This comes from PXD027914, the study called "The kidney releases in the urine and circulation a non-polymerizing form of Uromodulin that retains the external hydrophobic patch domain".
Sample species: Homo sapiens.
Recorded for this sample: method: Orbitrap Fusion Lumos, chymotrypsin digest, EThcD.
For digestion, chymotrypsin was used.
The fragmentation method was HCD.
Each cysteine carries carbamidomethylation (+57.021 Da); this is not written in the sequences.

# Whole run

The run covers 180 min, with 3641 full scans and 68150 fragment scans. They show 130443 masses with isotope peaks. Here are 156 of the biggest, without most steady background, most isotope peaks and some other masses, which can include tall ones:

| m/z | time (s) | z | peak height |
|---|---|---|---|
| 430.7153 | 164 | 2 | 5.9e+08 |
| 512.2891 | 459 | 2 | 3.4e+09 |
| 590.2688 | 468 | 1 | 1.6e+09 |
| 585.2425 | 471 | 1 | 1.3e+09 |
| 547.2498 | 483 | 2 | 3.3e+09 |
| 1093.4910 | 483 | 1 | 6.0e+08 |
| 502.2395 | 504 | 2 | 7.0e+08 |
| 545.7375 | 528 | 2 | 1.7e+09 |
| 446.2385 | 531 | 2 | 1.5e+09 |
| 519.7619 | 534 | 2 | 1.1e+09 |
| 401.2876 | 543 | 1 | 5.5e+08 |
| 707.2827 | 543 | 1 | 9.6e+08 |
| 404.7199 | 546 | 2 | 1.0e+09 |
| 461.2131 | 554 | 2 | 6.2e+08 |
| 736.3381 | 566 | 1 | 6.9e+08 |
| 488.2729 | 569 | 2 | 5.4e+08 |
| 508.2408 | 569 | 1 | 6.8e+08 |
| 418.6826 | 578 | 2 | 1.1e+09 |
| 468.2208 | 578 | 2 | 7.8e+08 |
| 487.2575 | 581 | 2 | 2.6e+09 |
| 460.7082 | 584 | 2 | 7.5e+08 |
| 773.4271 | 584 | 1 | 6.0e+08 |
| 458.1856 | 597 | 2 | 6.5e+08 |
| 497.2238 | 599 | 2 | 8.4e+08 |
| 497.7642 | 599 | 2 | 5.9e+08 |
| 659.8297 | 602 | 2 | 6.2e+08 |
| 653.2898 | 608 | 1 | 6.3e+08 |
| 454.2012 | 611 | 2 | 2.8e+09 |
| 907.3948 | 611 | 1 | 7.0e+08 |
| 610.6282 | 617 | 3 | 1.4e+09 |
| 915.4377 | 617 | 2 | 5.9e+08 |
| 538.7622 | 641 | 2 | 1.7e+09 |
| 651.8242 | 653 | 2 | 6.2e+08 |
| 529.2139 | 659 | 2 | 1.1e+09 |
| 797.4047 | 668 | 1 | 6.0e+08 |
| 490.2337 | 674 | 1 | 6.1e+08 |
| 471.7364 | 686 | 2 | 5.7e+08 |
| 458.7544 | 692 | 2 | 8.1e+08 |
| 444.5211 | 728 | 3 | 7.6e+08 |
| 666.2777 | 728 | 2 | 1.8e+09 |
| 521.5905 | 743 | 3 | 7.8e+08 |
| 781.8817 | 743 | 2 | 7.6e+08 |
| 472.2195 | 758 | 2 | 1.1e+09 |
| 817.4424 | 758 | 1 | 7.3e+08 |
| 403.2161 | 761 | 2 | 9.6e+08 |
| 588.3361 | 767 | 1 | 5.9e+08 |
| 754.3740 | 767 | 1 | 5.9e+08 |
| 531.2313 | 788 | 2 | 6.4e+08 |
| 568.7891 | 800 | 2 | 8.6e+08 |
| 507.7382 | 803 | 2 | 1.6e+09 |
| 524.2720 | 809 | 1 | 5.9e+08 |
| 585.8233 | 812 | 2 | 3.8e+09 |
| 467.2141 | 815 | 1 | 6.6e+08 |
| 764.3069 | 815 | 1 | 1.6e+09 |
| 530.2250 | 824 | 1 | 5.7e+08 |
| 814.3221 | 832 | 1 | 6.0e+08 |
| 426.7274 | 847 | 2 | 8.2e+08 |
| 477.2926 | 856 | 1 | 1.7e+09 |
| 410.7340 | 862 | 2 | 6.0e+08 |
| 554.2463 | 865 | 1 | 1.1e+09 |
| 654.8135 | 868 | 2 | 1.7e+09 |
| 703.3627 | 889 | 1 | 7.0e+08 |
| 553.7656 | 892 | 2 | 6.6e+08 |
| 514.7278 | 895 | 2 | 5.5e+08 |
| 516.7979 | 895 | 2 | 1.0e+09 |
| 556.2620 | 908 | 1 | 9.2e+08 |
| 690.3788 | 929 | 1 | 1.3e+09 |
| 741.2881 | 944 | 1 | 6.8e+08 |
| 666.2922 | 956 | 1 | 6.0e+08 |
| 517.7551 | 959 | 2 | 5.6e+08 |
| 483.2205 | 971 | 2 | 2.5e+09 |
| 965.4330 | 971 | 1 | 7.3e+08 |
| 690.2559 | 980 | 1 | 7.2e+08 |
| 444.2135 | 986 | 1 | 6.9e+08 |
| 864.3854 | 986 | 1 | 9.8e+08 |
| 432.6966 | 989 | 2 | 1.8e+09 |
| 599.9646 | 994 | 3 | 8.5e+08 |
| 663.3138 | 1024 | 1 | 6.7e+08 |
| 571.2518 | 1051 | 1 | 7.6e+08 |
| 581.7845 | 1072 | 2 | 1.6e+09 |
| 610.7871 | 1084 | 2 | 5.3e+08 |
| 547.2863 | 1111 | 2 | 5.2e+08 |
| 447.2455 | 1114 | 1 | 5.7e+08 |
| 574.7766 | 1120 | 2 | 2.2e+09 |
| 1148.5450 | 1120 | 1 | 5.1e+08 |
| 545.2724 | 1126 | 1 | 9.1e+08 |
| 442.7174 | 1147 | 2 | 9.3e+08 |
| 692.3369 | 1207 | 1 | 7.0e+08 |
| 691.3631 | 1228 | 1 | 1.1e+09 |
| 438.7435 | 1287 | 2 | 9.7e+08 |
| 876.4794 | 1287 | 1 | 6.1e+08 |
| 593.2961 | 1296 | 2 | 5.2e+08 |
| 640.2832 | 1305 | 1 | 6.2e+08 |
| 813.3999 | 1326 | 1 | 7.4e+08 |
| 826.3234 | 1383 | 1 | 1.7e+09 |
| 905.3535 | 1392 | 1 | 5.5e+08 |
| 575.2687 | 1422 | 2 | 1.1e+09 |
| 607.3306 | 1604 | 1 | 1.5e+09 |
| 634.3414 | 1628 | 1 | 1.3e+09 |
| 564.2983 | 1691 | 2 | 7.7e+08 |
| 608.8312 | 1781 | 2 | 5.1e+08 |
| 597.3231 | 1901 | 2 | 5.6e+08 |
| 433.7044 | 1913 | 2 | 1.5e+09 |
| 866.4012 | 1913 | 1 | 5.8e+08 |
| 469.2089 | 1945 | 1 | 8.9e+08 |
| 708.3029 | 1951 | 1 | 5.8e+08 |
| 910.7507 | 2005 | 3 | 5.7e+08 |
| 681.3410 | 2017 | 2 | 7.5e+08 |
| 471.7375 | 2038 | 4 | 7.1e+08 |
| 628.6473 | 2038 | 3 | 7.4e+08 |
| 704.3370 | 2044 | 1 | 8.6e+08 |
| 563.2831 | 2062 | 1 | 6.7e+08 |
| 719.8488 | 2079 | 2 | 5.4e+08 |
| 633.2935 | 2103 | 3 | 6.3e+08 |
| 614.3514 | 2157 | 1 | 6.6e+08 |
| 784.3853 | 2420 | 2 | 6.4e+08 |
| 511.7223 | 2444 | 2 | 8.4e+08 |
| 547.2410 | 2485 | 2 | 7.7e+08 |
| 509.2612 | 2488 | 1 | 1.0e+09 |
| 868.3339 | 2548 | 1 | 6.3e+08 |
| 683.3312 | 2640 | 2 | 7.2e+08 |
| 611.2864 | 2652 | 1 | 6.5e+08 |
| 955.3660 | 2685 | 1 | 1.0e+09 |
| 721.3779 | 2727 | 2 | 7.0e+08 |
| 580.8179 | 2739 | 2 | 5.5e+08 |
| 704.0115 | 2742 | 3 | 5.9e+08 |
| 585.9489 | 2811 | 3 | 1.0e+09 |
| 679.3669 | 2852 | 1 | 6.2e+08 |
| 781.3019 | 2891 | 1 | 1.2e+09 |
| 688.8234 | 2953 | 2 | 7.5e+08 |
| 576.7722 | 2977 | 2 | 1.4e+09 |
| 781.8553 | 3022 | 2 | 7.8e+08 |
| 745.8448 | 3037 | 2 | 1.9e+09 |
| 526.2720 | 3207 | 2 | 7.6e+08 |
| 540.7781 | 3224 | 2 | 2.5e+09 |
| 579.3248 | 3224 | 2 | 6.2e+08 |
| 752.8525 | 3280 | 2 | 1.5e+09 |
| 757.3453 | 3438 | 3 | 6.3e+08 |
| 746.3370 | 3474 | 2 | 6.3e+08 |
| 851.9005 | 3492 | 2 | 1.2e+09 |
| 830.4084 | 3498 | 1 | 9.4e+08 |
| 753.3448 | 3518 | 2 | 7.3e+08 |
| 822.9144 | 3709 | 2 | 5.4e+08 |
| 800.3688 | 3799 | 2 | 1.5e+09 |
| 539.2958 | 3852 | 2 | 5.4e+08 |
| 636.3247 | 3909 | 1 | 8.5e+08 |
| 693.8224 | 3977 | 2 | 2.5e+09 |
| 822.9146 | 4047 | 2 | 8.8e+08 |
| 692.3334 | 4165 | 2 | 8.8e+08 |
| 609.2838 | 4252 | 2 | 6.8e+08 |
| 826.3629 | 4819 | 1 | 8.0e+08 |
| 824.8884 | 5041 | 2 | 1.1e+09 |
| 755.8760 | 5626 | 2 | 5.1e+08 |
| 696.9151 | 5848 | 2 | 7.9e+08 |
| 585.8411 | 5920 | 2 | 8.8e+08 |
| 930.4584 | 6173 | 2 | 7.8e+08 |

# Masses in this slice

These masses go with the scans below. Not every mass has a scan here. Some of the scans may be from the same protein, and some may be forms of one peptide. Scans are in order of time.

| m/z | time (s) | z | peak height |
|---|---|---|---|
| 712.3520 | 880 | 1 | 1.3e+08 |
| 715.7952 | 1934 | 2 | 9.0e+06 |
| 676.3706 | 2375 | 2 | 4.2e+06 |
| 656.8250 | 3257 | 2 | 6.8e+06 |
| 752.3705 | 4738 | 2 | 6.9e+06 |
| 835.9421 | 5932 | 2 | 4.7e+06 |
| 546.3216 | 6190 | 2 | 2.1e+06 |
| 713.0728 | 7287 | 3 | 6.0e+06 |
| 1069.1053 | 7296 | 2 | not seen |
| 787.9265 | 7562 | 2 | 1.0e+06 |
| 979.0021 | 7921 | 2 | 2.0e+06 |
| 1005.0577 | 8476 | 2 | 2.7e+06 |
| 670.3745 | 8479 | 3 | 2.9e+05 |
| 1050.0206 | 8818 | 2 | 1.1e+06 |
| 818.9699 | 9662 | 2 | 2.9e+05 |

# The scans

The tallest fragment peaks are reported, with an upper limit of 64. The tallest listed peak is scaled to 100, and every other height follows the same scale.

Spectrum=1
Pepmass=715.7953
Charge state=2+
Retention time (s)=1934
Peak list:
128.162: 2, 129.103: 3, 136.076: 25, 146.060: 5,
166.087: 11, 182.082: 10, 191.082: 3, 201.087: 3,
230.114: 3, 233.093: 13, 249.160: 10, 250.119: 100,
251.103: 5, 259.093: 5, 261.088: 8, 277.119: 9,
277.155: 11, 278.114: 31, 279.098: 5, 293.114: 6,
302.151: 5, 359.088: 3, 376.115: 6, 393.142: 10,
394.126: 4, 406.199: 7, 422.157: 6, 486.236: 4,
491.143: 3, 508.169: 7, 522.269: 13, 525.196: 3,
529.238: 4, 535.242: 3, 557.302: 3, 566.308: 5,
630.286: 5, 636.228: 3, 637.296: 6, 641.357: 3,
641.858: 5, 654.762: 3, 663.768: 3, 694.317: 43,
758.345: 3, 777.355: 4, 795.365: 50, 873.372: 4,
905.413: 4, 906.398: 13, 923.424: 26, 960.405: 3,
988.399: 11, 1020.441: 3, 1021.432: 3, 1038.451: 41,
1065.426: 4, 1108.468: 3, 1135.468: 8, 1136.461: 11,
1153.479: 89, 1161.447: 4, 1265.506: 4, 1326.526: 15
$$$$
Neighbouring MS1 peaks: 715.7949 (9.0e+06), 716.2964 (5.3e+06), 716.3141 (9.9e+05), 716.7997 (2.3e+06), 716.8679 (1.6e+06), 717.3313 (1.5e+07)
Match: NYDN[Deamidated]QTGDRAEF (99%)
From: Protocadherin Fat 4 (FAT4, Q6V0I7)
Annotated peaks:
136.076: imm(Y)
166.087: y1
201.087: AE internal
230.114: QT internal
250.119: a2
251.103: YD-28 internal
261.088: b2-17
277.119: y2-18
278.114: b2
279.098: YD internal
376.115: b3-17
393.142: b3
394.126: YDN[Deamidated] internal
491.143: b4-17
508.169: b4
522.269: y4
636.228: b5
637.296: y5
694.317: y6
777.355: y7-18
795.365: y7
905.413: y8-18
906.398: y8-17
923.424: y8
1020.441: y9-18
1021.432: y9-17
1038.451: y9
1065.426: b9
1108.468: a10
1135.468: y10-18
1136.461: b10
1153.479: y10
1265.506: b11

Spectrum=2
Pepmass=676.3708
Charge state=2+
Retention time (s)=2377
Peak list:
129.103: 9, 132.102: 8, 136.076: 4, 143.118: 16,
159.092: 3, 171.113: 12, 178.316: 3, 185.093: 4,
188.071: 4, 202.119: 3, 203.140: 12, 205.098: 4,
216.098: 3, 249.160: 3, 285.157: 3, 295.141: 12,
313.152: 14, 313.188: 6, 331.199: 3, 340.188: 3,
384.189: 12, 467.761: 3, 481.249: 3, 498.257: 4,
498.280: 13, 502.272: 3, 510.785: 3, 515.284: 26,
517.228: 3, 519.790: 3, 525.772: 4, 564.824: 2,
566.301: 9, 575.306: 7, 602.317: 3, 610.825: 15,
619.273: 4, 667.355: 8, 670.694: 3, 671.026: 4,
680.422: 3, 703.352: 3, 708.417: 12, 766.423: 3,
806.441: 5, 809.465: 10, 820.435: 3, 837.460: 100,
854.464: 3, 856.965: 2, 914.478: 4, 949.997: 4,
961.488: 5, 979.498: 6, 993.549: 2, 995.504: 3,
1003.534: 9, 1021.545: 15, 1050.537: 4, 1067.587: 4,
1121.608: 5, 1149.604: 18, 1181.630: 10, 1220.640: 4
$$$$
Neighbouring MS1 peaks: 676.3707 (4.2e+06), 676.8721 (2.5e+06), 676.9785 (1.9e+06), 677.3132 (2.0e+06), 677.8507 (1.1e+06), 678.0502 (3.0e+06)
Match: AVNGRPLEPSQAL (99%)
From: Protocadherin Fat 4 (FAT4, Q6V0I7)
Annotated peaks:
132.102: y1
143.118: a2
171.113: b2
185.093: PS internal
203.140: y2
216.098: SQ internal
285.157: b3
295.141: PSQ-18 internal
313.152: PSQ internal
313.188: y3-18
331.199: y3
340.188: PLE internal
384.189: PSQA internal
467.761: b9^2
481.249: b5-17
498.257: y5-17
498.280: b5
502.272: b10-18^2
515.284: y5
566.301: b11-18^2
575.306: b11^2
602.317: b12-17^2
610.825: b12^2
680.422: a7
708.417: b7
809.465: a8
820.435: b8-17
837.460: b8
854.464: y8
993.549: a10
1003.534: b10-18
1021.545: b10
1067.587: y10
1121.608: a11
1149.604: b11
1181.630: y11
1220.640: b12

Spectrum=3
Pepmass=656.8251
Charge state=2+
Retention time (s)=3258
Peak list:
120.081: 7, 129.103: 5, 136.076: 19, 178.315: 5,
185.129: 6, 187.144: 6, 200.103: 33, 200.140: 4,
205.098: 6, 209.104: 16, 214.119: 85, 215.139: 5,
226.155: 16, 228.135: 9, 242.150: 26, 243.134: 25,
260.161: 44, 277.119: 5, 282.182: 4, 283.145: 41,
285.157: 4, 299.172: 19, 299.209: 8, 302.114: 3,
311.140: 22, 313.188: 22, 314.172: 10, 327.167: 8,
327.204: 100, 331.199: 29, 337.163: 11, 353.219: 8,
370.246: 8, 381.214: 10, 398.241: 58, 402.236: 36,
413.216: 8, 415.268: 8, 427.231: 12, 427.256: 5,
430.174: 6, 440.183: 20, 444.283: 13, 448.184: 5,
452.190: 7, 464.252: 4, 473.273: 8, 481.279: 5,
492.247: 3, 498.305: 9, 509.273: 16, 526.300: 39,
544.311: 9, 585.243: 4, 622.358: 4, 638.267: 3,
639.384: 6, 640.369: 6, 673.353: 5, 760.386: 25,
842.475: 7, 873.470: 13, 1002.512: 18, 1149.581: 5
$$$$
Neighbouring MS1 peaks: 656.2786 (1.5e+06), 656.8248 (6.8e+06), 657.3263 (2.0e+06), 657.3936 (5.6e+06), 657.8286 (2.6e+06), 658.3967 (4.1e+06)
Match: YFEISEAAPKGT (99%)
From: Protocadherin Fat 4 (FAT4, Q6V0I7)
Annotated peaks:
120.081: imm(F)
136.076: imm(Y)
283.145: a2
311.140: b2
402.236: y4
440.183: b3
473.273: y5
526.300: y6-18
544.311: y6
673.353: y7
760.386: y8
873.470: y9
1002.512: y10
1149.581: y11

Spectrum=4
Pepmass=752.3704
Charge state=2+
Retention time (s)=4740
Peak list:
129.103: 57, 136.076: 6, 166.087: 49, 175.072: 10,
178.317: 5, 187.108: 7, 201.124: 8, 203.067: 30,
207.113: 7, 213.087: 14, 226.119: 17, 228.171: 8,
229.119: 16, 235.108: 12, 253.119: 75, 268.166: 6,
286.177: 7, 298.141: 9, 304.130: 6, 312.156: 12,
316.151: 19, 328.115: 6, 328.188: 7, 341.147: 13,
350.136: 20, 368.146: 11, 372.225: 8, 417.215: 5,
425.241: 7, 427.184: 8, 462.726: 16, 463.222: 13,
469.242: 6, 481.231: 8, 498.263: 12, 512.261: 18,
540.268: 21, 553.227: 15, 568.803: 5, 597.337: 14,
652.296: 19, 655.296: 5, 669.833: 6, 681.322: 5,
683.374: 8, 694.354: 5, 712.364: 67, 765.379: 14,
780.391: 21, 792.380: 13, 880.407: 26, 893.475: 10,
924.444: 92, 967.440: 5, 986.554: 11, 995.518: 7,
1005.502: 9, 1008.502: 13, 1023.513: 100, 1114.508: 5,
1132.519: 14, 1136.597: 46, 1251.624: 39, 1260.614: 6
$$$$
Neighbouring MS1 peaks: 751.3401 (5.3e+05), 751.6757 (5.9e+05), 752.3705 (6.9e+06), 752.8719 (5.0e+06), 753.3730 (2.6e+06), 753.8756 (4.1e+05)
Match: GSVKPQDPDVLDSF (99%)
From: Protocadherin Fat 4 (FAT4, Q6V0I7)
Annotated peaks:
166.087: y1
175.072: DS-28 internal
187.108: SV internal
201.124: LD-28 internal
203.067: DS internal
213.087: DP internal
226.119: b3-18
228.171: VK internal
229.119: LD internal
235.108: y2-18
253.119: y2
298.141: LDS-18 internal
312.156: PDV internal
316.151: LDS internal
328.115: DPD internal
328.188: DVL internal
341.147: PQD internal
350.136: y3-18
368.146: y3
372.225: b4
425.241: PDVL internal
427.184: DPDV internal
462.726: b9^2
463.222: y4-18
469.242: KPQD internal
481.231: y4
512.261: b10^2
540.268: PDVLD internal
553.227: PQDPD internal
568.803: b11^2
597.337: b6
652.296: PQDPDV internal
669.833: b13^2
694.354: b7-18
712.364: b7
792.380: y7
924.444: b9
995.518: a10
1005.502: b10-18
1023.513: b10
1114.508: y10-18
1132.519: y10
1136.597: b11
1251.624: b12
1260.614: y11

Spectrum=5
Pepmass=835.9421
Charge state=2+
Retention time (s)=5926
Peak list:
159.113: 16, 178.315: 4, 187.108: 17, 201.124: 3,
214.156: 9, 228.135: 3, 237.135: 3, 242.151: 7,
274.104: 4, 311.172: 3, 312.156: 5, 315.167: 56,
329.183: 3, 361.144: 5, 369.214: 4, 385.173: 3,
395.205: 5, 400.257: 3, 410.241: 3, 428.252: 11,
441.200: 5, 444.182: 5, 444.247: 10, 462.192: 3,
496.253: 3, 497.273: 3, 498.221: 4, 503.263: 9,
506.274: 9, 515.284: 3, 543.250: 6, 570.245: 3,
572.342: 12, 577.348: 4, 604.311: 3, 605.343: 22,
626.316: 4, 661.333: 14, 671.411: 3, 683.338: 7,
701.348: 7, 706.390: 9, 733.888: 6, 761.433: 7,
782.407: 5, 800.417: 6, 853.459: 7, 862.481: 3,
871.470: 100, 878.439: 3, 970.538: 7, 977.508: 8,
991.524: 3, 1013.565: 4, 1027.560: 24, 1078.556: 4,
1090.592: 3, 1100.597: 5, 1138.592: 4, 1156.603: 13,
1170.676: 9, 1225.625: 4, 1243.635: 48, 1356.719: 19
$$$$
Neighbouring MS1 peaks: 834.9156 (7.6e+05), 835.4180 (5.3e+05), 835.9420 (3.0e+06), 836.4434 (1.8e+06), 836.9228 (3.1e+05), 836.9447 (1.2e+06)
Match: SVQISEGVPIGTHVTF (99%)
From: Protocadherin Fat 4 (FAT4, Q6V0I7)
Annotated peaks:
159.113: a2
187.108: b2
201.124: IS internal
214.156: QI-28 internal
228.135: VQ internal
237.135: HV internal
242.151: QI internal
274.104: SEG internal
311.172: QIS-18 internal
315.167: b3
329.183: QIS internal
369.214: PIGT internal
395.205: GTHV internal
400.257: a4
410.241: b4-18
428.252: b4
497.273: b5-18
503.263: y4
506.274: PIGTH internal
515.284: b5
604.311: y5
605.343: PIGTHV internal
626.316: b6-18
661.333: y6
683.338: b7-18
701.348: b7
733.888: y14-18^2
782.407: b8-18
800.417: b8
853.459: y8-18
871.470: y8
970.538: y9
1027.560: y10
1138.592: y11-18
1156.603: y11
1225.625: y12-18
1243.635: y12
1356.719: y13

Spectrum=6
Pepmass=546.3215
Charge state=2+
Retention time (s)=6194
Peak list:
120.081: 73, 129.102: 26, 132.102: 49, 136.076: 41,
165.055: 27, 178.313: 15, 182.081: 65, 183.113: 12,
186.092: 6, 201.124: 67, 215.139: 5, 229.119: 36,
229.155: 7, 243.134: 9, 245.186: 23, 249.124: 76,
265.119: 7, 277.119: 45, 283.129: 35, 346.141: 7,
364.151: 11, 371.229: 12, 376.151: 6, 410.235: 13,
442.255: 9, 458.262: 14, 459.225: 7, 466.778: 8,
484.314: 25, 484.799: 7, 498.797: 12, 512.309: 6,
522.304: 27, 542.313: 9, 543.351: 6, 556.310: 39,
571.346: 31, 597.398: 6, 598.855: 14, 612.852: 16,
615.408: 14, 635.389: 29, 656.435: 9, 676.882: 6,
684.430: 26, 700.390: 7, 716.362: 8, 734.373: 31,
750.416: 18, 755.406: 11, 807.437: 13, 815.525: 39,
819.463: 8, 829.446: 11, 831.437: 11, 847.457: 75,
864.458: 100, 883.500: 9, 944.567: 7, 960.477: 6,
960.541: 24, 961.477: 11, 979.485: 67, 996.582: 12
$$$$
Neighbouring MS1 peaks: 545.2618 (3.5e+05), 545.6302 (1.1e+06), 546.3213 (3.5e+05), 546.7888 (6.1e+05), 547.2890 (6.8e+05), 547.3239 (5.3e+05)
Match: FESIKEILL (99%)
From: Protocadherin Fat 4 (FAT4, Q6V0I7)
Annotated peaks:
120.081: imm(F)
132.102: y1
245.186: y2
249.124: a2
277.119: b2
346.141: b3-18
364.151: b3
371.229: IKE internal
458.262: ESIK internal
459.225: b4-18
484.314: IKEI internal
597.398: y5-18
615.408: y5
716.362: b6-18
734.373: b6
815.525: y7
819.463: a7
829.446: b7-18
847.457: b7
944.567: y8
960.541: b8

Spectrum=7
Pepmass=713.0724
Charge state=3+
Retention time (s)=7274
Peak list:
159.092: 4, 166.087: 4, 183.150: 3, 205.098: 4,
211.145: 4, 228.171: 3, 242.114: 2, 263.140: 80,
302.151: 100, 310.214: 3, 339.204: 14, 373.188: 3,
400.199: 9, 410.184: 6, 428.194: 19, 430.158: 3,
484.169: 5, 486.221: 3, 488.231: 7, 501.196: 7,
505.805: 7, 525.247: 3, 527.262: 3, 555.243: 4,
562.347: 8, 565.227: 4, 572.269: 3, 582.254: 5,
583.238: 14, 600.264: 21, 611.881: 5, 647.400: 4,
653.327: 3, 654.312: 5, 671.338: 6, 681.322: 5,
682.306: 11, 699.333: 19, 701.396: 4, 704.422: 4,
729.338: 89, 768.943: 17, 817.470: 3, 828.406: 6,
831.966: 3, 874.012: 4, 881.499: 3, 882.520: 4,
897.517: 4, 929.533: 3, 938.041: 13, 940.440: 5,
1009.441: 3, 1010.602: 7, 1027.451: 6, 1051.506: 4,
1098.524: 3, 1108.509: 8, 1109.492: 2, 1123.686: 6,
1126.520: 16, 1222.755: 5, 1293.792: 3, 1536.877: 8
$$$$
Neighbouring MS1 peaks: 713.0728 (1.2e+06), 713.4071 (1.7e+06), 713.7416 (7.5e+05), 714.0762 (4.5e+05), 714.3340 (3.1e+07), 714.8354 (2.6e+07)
Match: KSRESLPVIIVANEPLQPF (99%)
From: Protocadherin Fat 4 (FAT4, Q6V0I7)
Annotated peaks:
166.087: y1
263.140: y2
310.214: LPV internal
339.204: PLQ internal
373.188: y3-18
505.805: b9^2
562.347: b10^2
611.881: b11^2
647.400: b12^2
701.396: b6
704.422: b13^2
768.943: b14^2
817.470: b15^2
874.012: b16^2
897.517: b8
929.533: b17-17^2
938.041: b17^2
1010.602: b9
1123.686: b10
1222.755: b11
1293.792: b12
1536.877: b14

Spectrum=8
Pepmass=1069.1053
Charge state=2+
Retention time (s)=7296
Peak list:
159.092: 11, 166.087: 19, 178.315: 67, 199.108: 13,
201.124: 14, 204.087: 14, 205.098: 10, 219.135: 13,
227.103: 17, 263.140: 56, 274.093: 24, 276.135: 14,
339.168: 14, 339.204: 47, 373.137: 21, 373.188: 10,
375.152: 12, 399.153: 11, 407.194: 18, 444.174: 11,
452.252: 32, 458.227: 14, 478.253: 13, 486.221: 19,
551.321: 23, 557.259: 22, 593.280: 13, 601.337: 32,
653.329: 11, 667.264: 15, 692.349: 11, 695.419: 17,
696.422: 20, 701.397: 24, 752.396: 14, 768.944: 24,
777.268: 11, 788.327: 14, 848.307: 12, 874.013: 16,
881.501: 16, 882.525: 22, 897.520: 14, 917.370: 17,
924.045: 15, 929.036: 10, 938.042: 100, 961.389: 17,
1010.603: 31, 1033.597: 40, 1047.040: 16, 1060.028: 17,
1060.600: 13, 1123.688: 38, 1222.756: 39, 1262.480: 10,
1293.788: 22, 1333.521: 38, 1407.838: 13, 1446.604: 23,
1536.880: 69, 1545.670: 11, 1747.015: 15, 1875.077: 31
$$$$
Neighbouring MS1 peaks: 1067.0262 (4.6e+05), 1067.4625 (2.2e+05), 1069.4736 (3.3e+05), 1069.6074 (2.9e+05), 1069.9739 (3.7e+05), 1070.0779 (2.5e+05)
Same neutral mass as scan 7, at another charge and at about the same time. Recurring here: scan 7's b11, b12, b14, b14^2, b16^2, b17^2, y1 and y2.
Match: KSRESLPVIIVANEPLQPF (99%)
From: Protocadherin Fat 4 (FAT4, Q6V0I7)
Annotated peaks:
166.087: y1
199.108: b2-17
201.124: SL internal
227.103: EP internal
263.140: y2
339.204: PLQ internal
373.188: y3-18
601.337: y5
695.419: b13-18^2
701.397: b6
768.944: b14^2
874.013: b16^2
897.520: b8
929.036: b17-18^2
938.042: b17^2
1010.603: b9
1060.600: precursor-17^2
1123.688: b10
1222.756: b11
1293.788: b12
1407.838: b13
1536.880: b14
1747.015: b16
1875.077: b17

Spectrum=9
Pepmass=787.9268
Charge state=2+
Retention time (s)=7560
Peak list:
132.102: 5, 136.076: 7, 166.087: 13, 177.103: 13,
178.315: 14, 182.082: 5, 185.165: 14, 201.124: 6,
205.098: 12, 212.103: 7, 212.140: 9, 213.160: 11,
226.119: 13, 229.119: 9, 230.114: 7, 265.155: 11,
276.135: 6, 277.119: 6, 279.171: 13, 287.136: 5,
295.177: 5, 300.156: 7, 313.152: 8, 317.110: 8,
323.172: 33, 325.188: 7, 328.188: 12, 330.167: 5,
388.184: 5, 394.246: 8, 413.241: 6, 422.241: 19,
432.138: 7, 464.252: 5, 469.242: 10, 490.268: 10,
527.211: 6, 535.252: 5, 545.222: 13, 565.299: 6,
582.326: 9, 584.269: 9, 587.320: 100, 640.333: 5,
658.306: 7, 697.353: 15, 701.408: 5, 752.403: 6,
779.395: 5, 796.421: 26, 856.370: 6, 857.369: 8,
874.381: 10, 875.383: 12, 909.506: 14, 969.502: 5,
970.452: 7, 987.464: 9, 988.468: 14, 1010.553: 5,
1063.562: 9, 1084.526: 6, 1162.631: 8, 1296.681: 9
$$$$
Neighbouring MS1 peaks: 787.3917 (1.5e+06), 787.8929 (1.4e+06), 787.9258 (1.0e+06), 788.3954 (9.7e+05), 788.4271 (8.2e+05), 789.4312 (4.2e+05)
Match: VIDPNTGVITTQGFL (99%)
From: Protocadherin Fat 4 (FAT4, Q6V0I7)
Annotated peaks:
132.102: y1
185.165: a2
213.160: b2
279.171: y2
287.136: TQG internal
313.152: PNT internal
328.188: b3
388.184: TTQG internal
464.252: y4
469.242: PNTGV internal
565.299: y5
582.326: PNTGVI internal
640.333: b6
697.353: b7
779.395: b8-17
796.421: b8
909.506: b9
1010.553: b10
1296.681: b13

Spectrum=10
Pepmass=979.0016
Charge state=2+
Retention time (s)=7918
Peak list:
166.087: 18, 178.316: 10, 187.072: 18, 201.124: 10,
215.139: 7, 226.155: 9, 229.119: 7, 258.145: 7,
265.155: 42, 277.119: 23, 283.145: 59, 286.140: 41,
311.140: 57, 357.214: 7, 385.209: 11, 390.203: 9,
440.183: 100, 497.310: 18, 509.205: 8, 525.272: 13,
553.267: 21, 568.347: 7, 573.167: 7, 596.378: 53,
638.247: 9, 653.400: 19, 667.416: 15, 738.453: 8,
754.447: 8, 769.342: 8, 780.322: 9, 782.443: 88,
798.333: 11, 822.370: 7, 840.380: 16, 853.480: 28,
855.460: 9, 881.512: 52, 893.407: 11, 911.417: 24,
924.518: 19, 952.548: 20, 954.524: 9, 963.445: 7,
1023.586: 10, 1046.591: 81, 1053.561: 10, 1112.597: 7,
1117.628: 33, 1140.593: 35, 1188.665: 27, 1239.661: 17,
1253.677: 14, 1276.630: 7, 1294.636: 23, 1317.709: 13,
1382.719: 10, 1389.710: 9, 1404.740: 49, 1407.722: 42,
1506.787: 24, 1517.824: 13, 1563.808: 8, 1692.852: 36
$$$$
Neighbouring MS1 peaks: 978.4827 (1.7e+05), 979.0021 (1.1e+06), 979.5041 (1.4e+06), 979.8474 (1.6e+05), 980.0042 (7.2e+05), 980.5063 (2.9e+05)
Compared with scan 3, the neutral mass is about 644.35 Da heavier. Shared peaks include scan 3's b2 and b3. Moved by the same mass: that scan's y4 to 1046.591 (y10 here), y5 to 1117.628 (y11 here), y6 to 1188.665 (y12 here), y7 to 1317.709 (y13 here), y8 to 1404.740 (y14 here).
Match: YFEISEAAPKGTIVGEVF (99%)
From: Protocadherin Fat 4 (FAT4, Q6V0I7)
Annotated peaks:
166.087: y1
187.072: GE internal
201.124: IS internal
215.139: TI internal
226.155: PK internal
229.119: EV internal
265.155: y2
277.119: FE internal
283.145: a2
286.140: VGE internal
311.140: b2
385.209: VGEV internal
390.203: FEI internal
440.183: b3
497.310: PKGTI internal
525.272: a4
553.267: b4
596.378: PKGTIV internal
769.342: b6
822.370: b7-18
840.380: b7
893.407: b8-18
911.417: b8
1046.591: y10
1117.628: y11
1188.665: y12
1276.630: b12-18
1294.636: b12
1317.709: y13
1389.710: b13-18
1404.740: y14
1407.722: b13
1506.787: b14
1517.824: y15
1563.808: b15
1692.852: b16

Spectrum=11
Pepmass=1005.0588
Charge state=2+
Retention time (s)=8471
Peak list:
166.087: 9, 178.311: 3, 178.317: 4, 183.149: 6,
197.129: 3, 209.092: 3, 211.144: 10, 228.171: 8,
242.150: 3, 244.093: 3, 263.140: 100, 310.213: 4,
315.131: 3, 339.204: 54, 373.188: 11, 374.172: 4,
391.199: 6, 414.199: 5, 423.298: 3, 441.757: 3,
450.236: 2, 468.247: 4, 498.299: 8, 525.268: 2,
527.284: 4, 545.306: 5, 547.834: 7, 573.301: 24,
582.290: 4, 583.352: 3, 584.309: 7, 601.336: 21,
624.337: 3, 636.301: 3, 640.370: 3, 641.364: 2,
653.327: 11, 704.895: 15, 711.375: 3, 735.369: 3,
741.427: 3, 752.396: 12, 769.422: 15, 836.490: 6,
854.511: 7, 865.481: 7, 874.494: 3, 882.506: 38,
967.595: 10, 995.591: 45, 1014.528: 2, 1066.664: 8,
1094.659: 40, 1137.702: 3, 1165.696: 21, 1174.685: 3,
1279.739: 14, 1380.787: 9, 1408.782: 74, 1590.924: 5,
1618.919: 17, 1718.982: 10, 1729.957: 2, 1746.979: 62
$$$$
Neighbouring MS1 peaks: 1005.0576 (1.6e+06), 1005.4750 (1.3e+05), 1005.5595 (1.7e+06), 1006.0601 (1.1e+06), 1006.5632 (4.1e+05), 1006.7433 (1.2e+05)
Compared with scan 7, this peptide measures about 128.09 Da lighter. Shared peaks include scan 7's y1 and y2. Shifted by that mass, divided by the ion's charge: scan 7's b6 to 573.301 (b5 here), b8 to 769.422 (b7 here), b9 to 882.506 (b8 here), b10 to 995.591 (b9 here), b10^2 to 498.299 (b9^2 here).
Match: SRESLPVIIVANEPLQPF (99%)
From: Protocadherin Fat 4 (FAT4, Q6V0I7)
Annotated peaks:
166.087: y1
183.149: LP-28 internal
197.129: PV internal
211.144: LP internal
242.150: LQ internal
244.093: NE internal
263.140: y2
310.213: LPV internal
315.131: ANE internal
339.204: PLQ internal
373.188: b3
374.172: y3-17
391.199: y3
414.199: VANE internal
423.298: LPVI internal
468.247: EPLQ internal
498.299: b9^2
545.306: a5
547.834: b10^2
573.301: b5
583.352: b11^2
584.309: y5-17
601.336: y5
640.370: b12^2
653.327: b6-17
704.895: b13^2
741.427: a7
752.396: b7-17
769.422: b7
854.511: a8
865.481: b8-17
882.506: b8
967.595: a9
995.591: b9
1014.528: y9
1066.664: a10
1094.659: b10
1137.702: a11
1165.696: b11
1279.739: b12
1380.787: a13
1408.782: b13
1590.924: a15
1618.919: b15
1718.982: a16
1729.957: b16-17
1746.979: b16

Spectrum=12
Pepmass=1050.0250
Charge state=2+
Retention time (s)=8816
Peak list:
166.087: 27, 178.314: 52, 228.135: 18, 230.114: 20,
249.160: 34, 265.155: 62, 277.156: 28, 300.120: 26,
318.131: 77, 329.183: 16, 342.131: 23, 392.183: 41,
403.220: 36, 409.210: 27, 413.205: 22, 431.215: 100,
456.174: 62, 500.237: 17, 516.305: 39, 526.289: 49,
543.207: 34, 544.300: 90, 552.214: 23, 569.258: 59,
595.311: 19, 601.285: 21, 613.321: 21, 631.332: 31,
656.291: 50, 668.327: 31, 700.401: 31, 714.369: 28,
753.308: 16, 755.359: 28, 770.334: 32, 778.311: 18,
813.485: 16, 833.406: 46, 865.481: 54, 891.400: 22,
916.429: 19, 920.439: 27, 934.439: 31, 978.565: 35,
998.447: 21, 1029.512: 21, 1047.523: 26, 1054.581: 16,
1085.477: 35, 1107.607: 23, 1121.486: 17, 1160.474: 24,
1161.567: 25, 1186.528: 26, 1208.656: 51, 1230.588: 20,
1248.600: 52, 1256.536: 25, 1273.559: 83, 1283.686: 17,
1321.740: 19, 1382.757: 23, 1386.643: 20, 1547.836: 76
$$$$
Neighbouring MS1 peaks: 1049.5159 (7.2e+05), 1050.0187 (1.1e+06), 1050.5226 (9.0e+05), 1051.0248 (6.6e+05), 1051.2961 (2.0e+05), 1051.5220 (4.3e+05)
Match: YLDCPELTEIGSKVTQVF (99%)
From: Protocadherin Fat 4 (FAT4, Q6V0I7)
Annotated peaks:
166.087: y1
249.160: a2
265.155: y2
277.156: b2
329.183: VTQ internal
392.183: b3
552.214: b4
778.311: b6
865.481: y8
891.400: b7
978.565: y9
1107.607: y10
1121.486: b9
1208.656: y11
1321.740: y12
1547.836: y14

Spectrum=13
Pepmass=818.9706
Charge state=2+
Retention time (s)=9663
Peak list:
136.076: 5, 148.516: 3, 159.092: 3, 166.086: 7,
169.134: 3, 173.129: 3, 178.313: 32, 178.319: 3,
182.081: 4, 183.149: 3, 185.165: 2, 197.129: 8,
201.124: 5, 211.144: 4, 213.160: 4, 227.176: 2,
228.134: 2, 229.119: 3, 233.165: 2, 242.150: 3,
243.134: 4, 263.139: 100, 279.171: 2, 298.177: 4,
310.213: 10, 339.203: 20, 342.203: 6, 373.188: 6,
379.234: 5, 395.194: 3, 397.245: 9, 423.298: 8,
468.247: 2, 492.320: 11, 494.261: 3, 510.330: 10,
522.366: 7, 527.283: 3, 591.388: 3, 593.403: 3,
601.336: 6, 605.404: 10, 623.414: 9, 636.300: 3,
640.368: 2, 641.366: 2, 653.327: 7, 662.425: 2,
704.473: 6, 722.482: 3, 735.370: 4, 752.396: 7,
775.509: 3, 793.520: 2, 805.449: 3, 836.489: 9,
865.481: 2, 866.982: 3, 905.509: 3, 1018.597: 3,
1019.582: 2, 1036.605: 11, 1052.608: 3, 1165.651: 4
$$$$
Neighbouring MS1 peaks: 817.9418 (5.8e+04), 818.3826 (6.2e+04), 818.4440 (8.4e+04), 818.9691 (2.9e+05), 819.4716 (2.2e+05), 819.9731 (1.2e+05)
Against scan 11, this peptide measures about 372.18 Da lighter. Recurring here: that scan's y1, y2 and y5. Shifted by that mass: that scan's b5 to 201.124 (b2 here), b7 to 397.245 (b4 here), b8 to 510.330 (b5 here), b9 to 623.414 (b6 here), b10 to 722.482 (b7 here).
Match: SLPVIIVANEPLQPF (99%)
From: Protocadherin Fat 4 (FAT4, Q6V0I7)
Annotated peaks:
166.086: y1
169.134: PV-28 internal
173.129: a2
183.149: LP-28 internal
185.165: VI-28 internal
197.129: PV internal
201.124: b2
211.144: LP internal
213.160: VI internal
227.176: II internal
242.150: LQ internal
263.139: y2
298.177: b3
310.213: LPV internal
339.203: PLQ internal
373.188: y3-18
379.234: b4-18
397.245: b4
423.298: LPVI internal
468.247: EPLQ internal
492.320: b5-18
510.330: b5
522.366: PVIIV internal
593.403: PVIIVA internal
601.336: y5
605.404: b6-18
623.414: b6
704.473: b7-18
722.482: b7
775.509: b8-18
793.520: b8
1018.597: b10-18
1019.582: b10-17
1036.605: b10

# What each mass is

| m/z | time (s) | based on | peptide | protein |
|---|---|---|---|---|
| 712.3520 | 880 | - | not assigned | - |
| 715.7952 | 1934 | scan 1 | NYDN[Deamidated]QTGDRAEF | FAT4 |
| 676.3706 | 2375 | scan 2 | AVNGRPLEPSQAL | FAT4 |
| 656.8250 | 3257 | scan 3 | YFEISEAAPKGT | FAT4 |
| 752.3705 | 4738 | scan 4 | GSVKPQDPDVLDSF | FAT4 |
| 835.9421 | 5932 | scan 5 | SVQISEGVPIGTHVTF | FAT4 |
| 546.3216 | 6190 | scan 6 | FESIKEILL | FAT4 |
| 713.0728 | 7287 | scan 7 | KSRESLPVIIVANEPLQPF | FAT4 |
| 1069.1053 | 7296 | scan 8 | KSRESLPVIIVANEPLQPF | FAT4 |
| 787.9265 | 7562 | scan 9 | VIDPNTGVITTQGFL | FAT4 |
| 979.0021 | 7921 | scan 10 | YFEISEAAPKGTIVGEVF | FAT4 |
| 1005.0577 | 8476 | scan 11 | SRESLPVIIVANEPLQPF | FAT4 |
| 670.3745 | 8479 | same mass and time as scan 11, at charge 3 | SRESLPVIIVANEPLQPF | FAT4 |
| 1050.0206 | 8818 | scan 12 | YLDCPELTEIGSKVTQVF | FAT4 |
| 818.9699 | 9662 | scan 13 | SLPVIIVANEPLQPF | FAT4 |

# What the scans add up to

- Scans 1, 2, 3, 4, 5, 6, 7, 8, 9, 10, 11, 12 and 13: 12 peptides of Protocadherin Fat 4 (FAT4, Q6V0I7). These scans cover residues 2878-2895, 3242-3256, 3304-3321, 3410-3425, 3634-3647, 3783-3791, 3828-3846, 4014-4025 and 4138-4150 of its 4981 residues.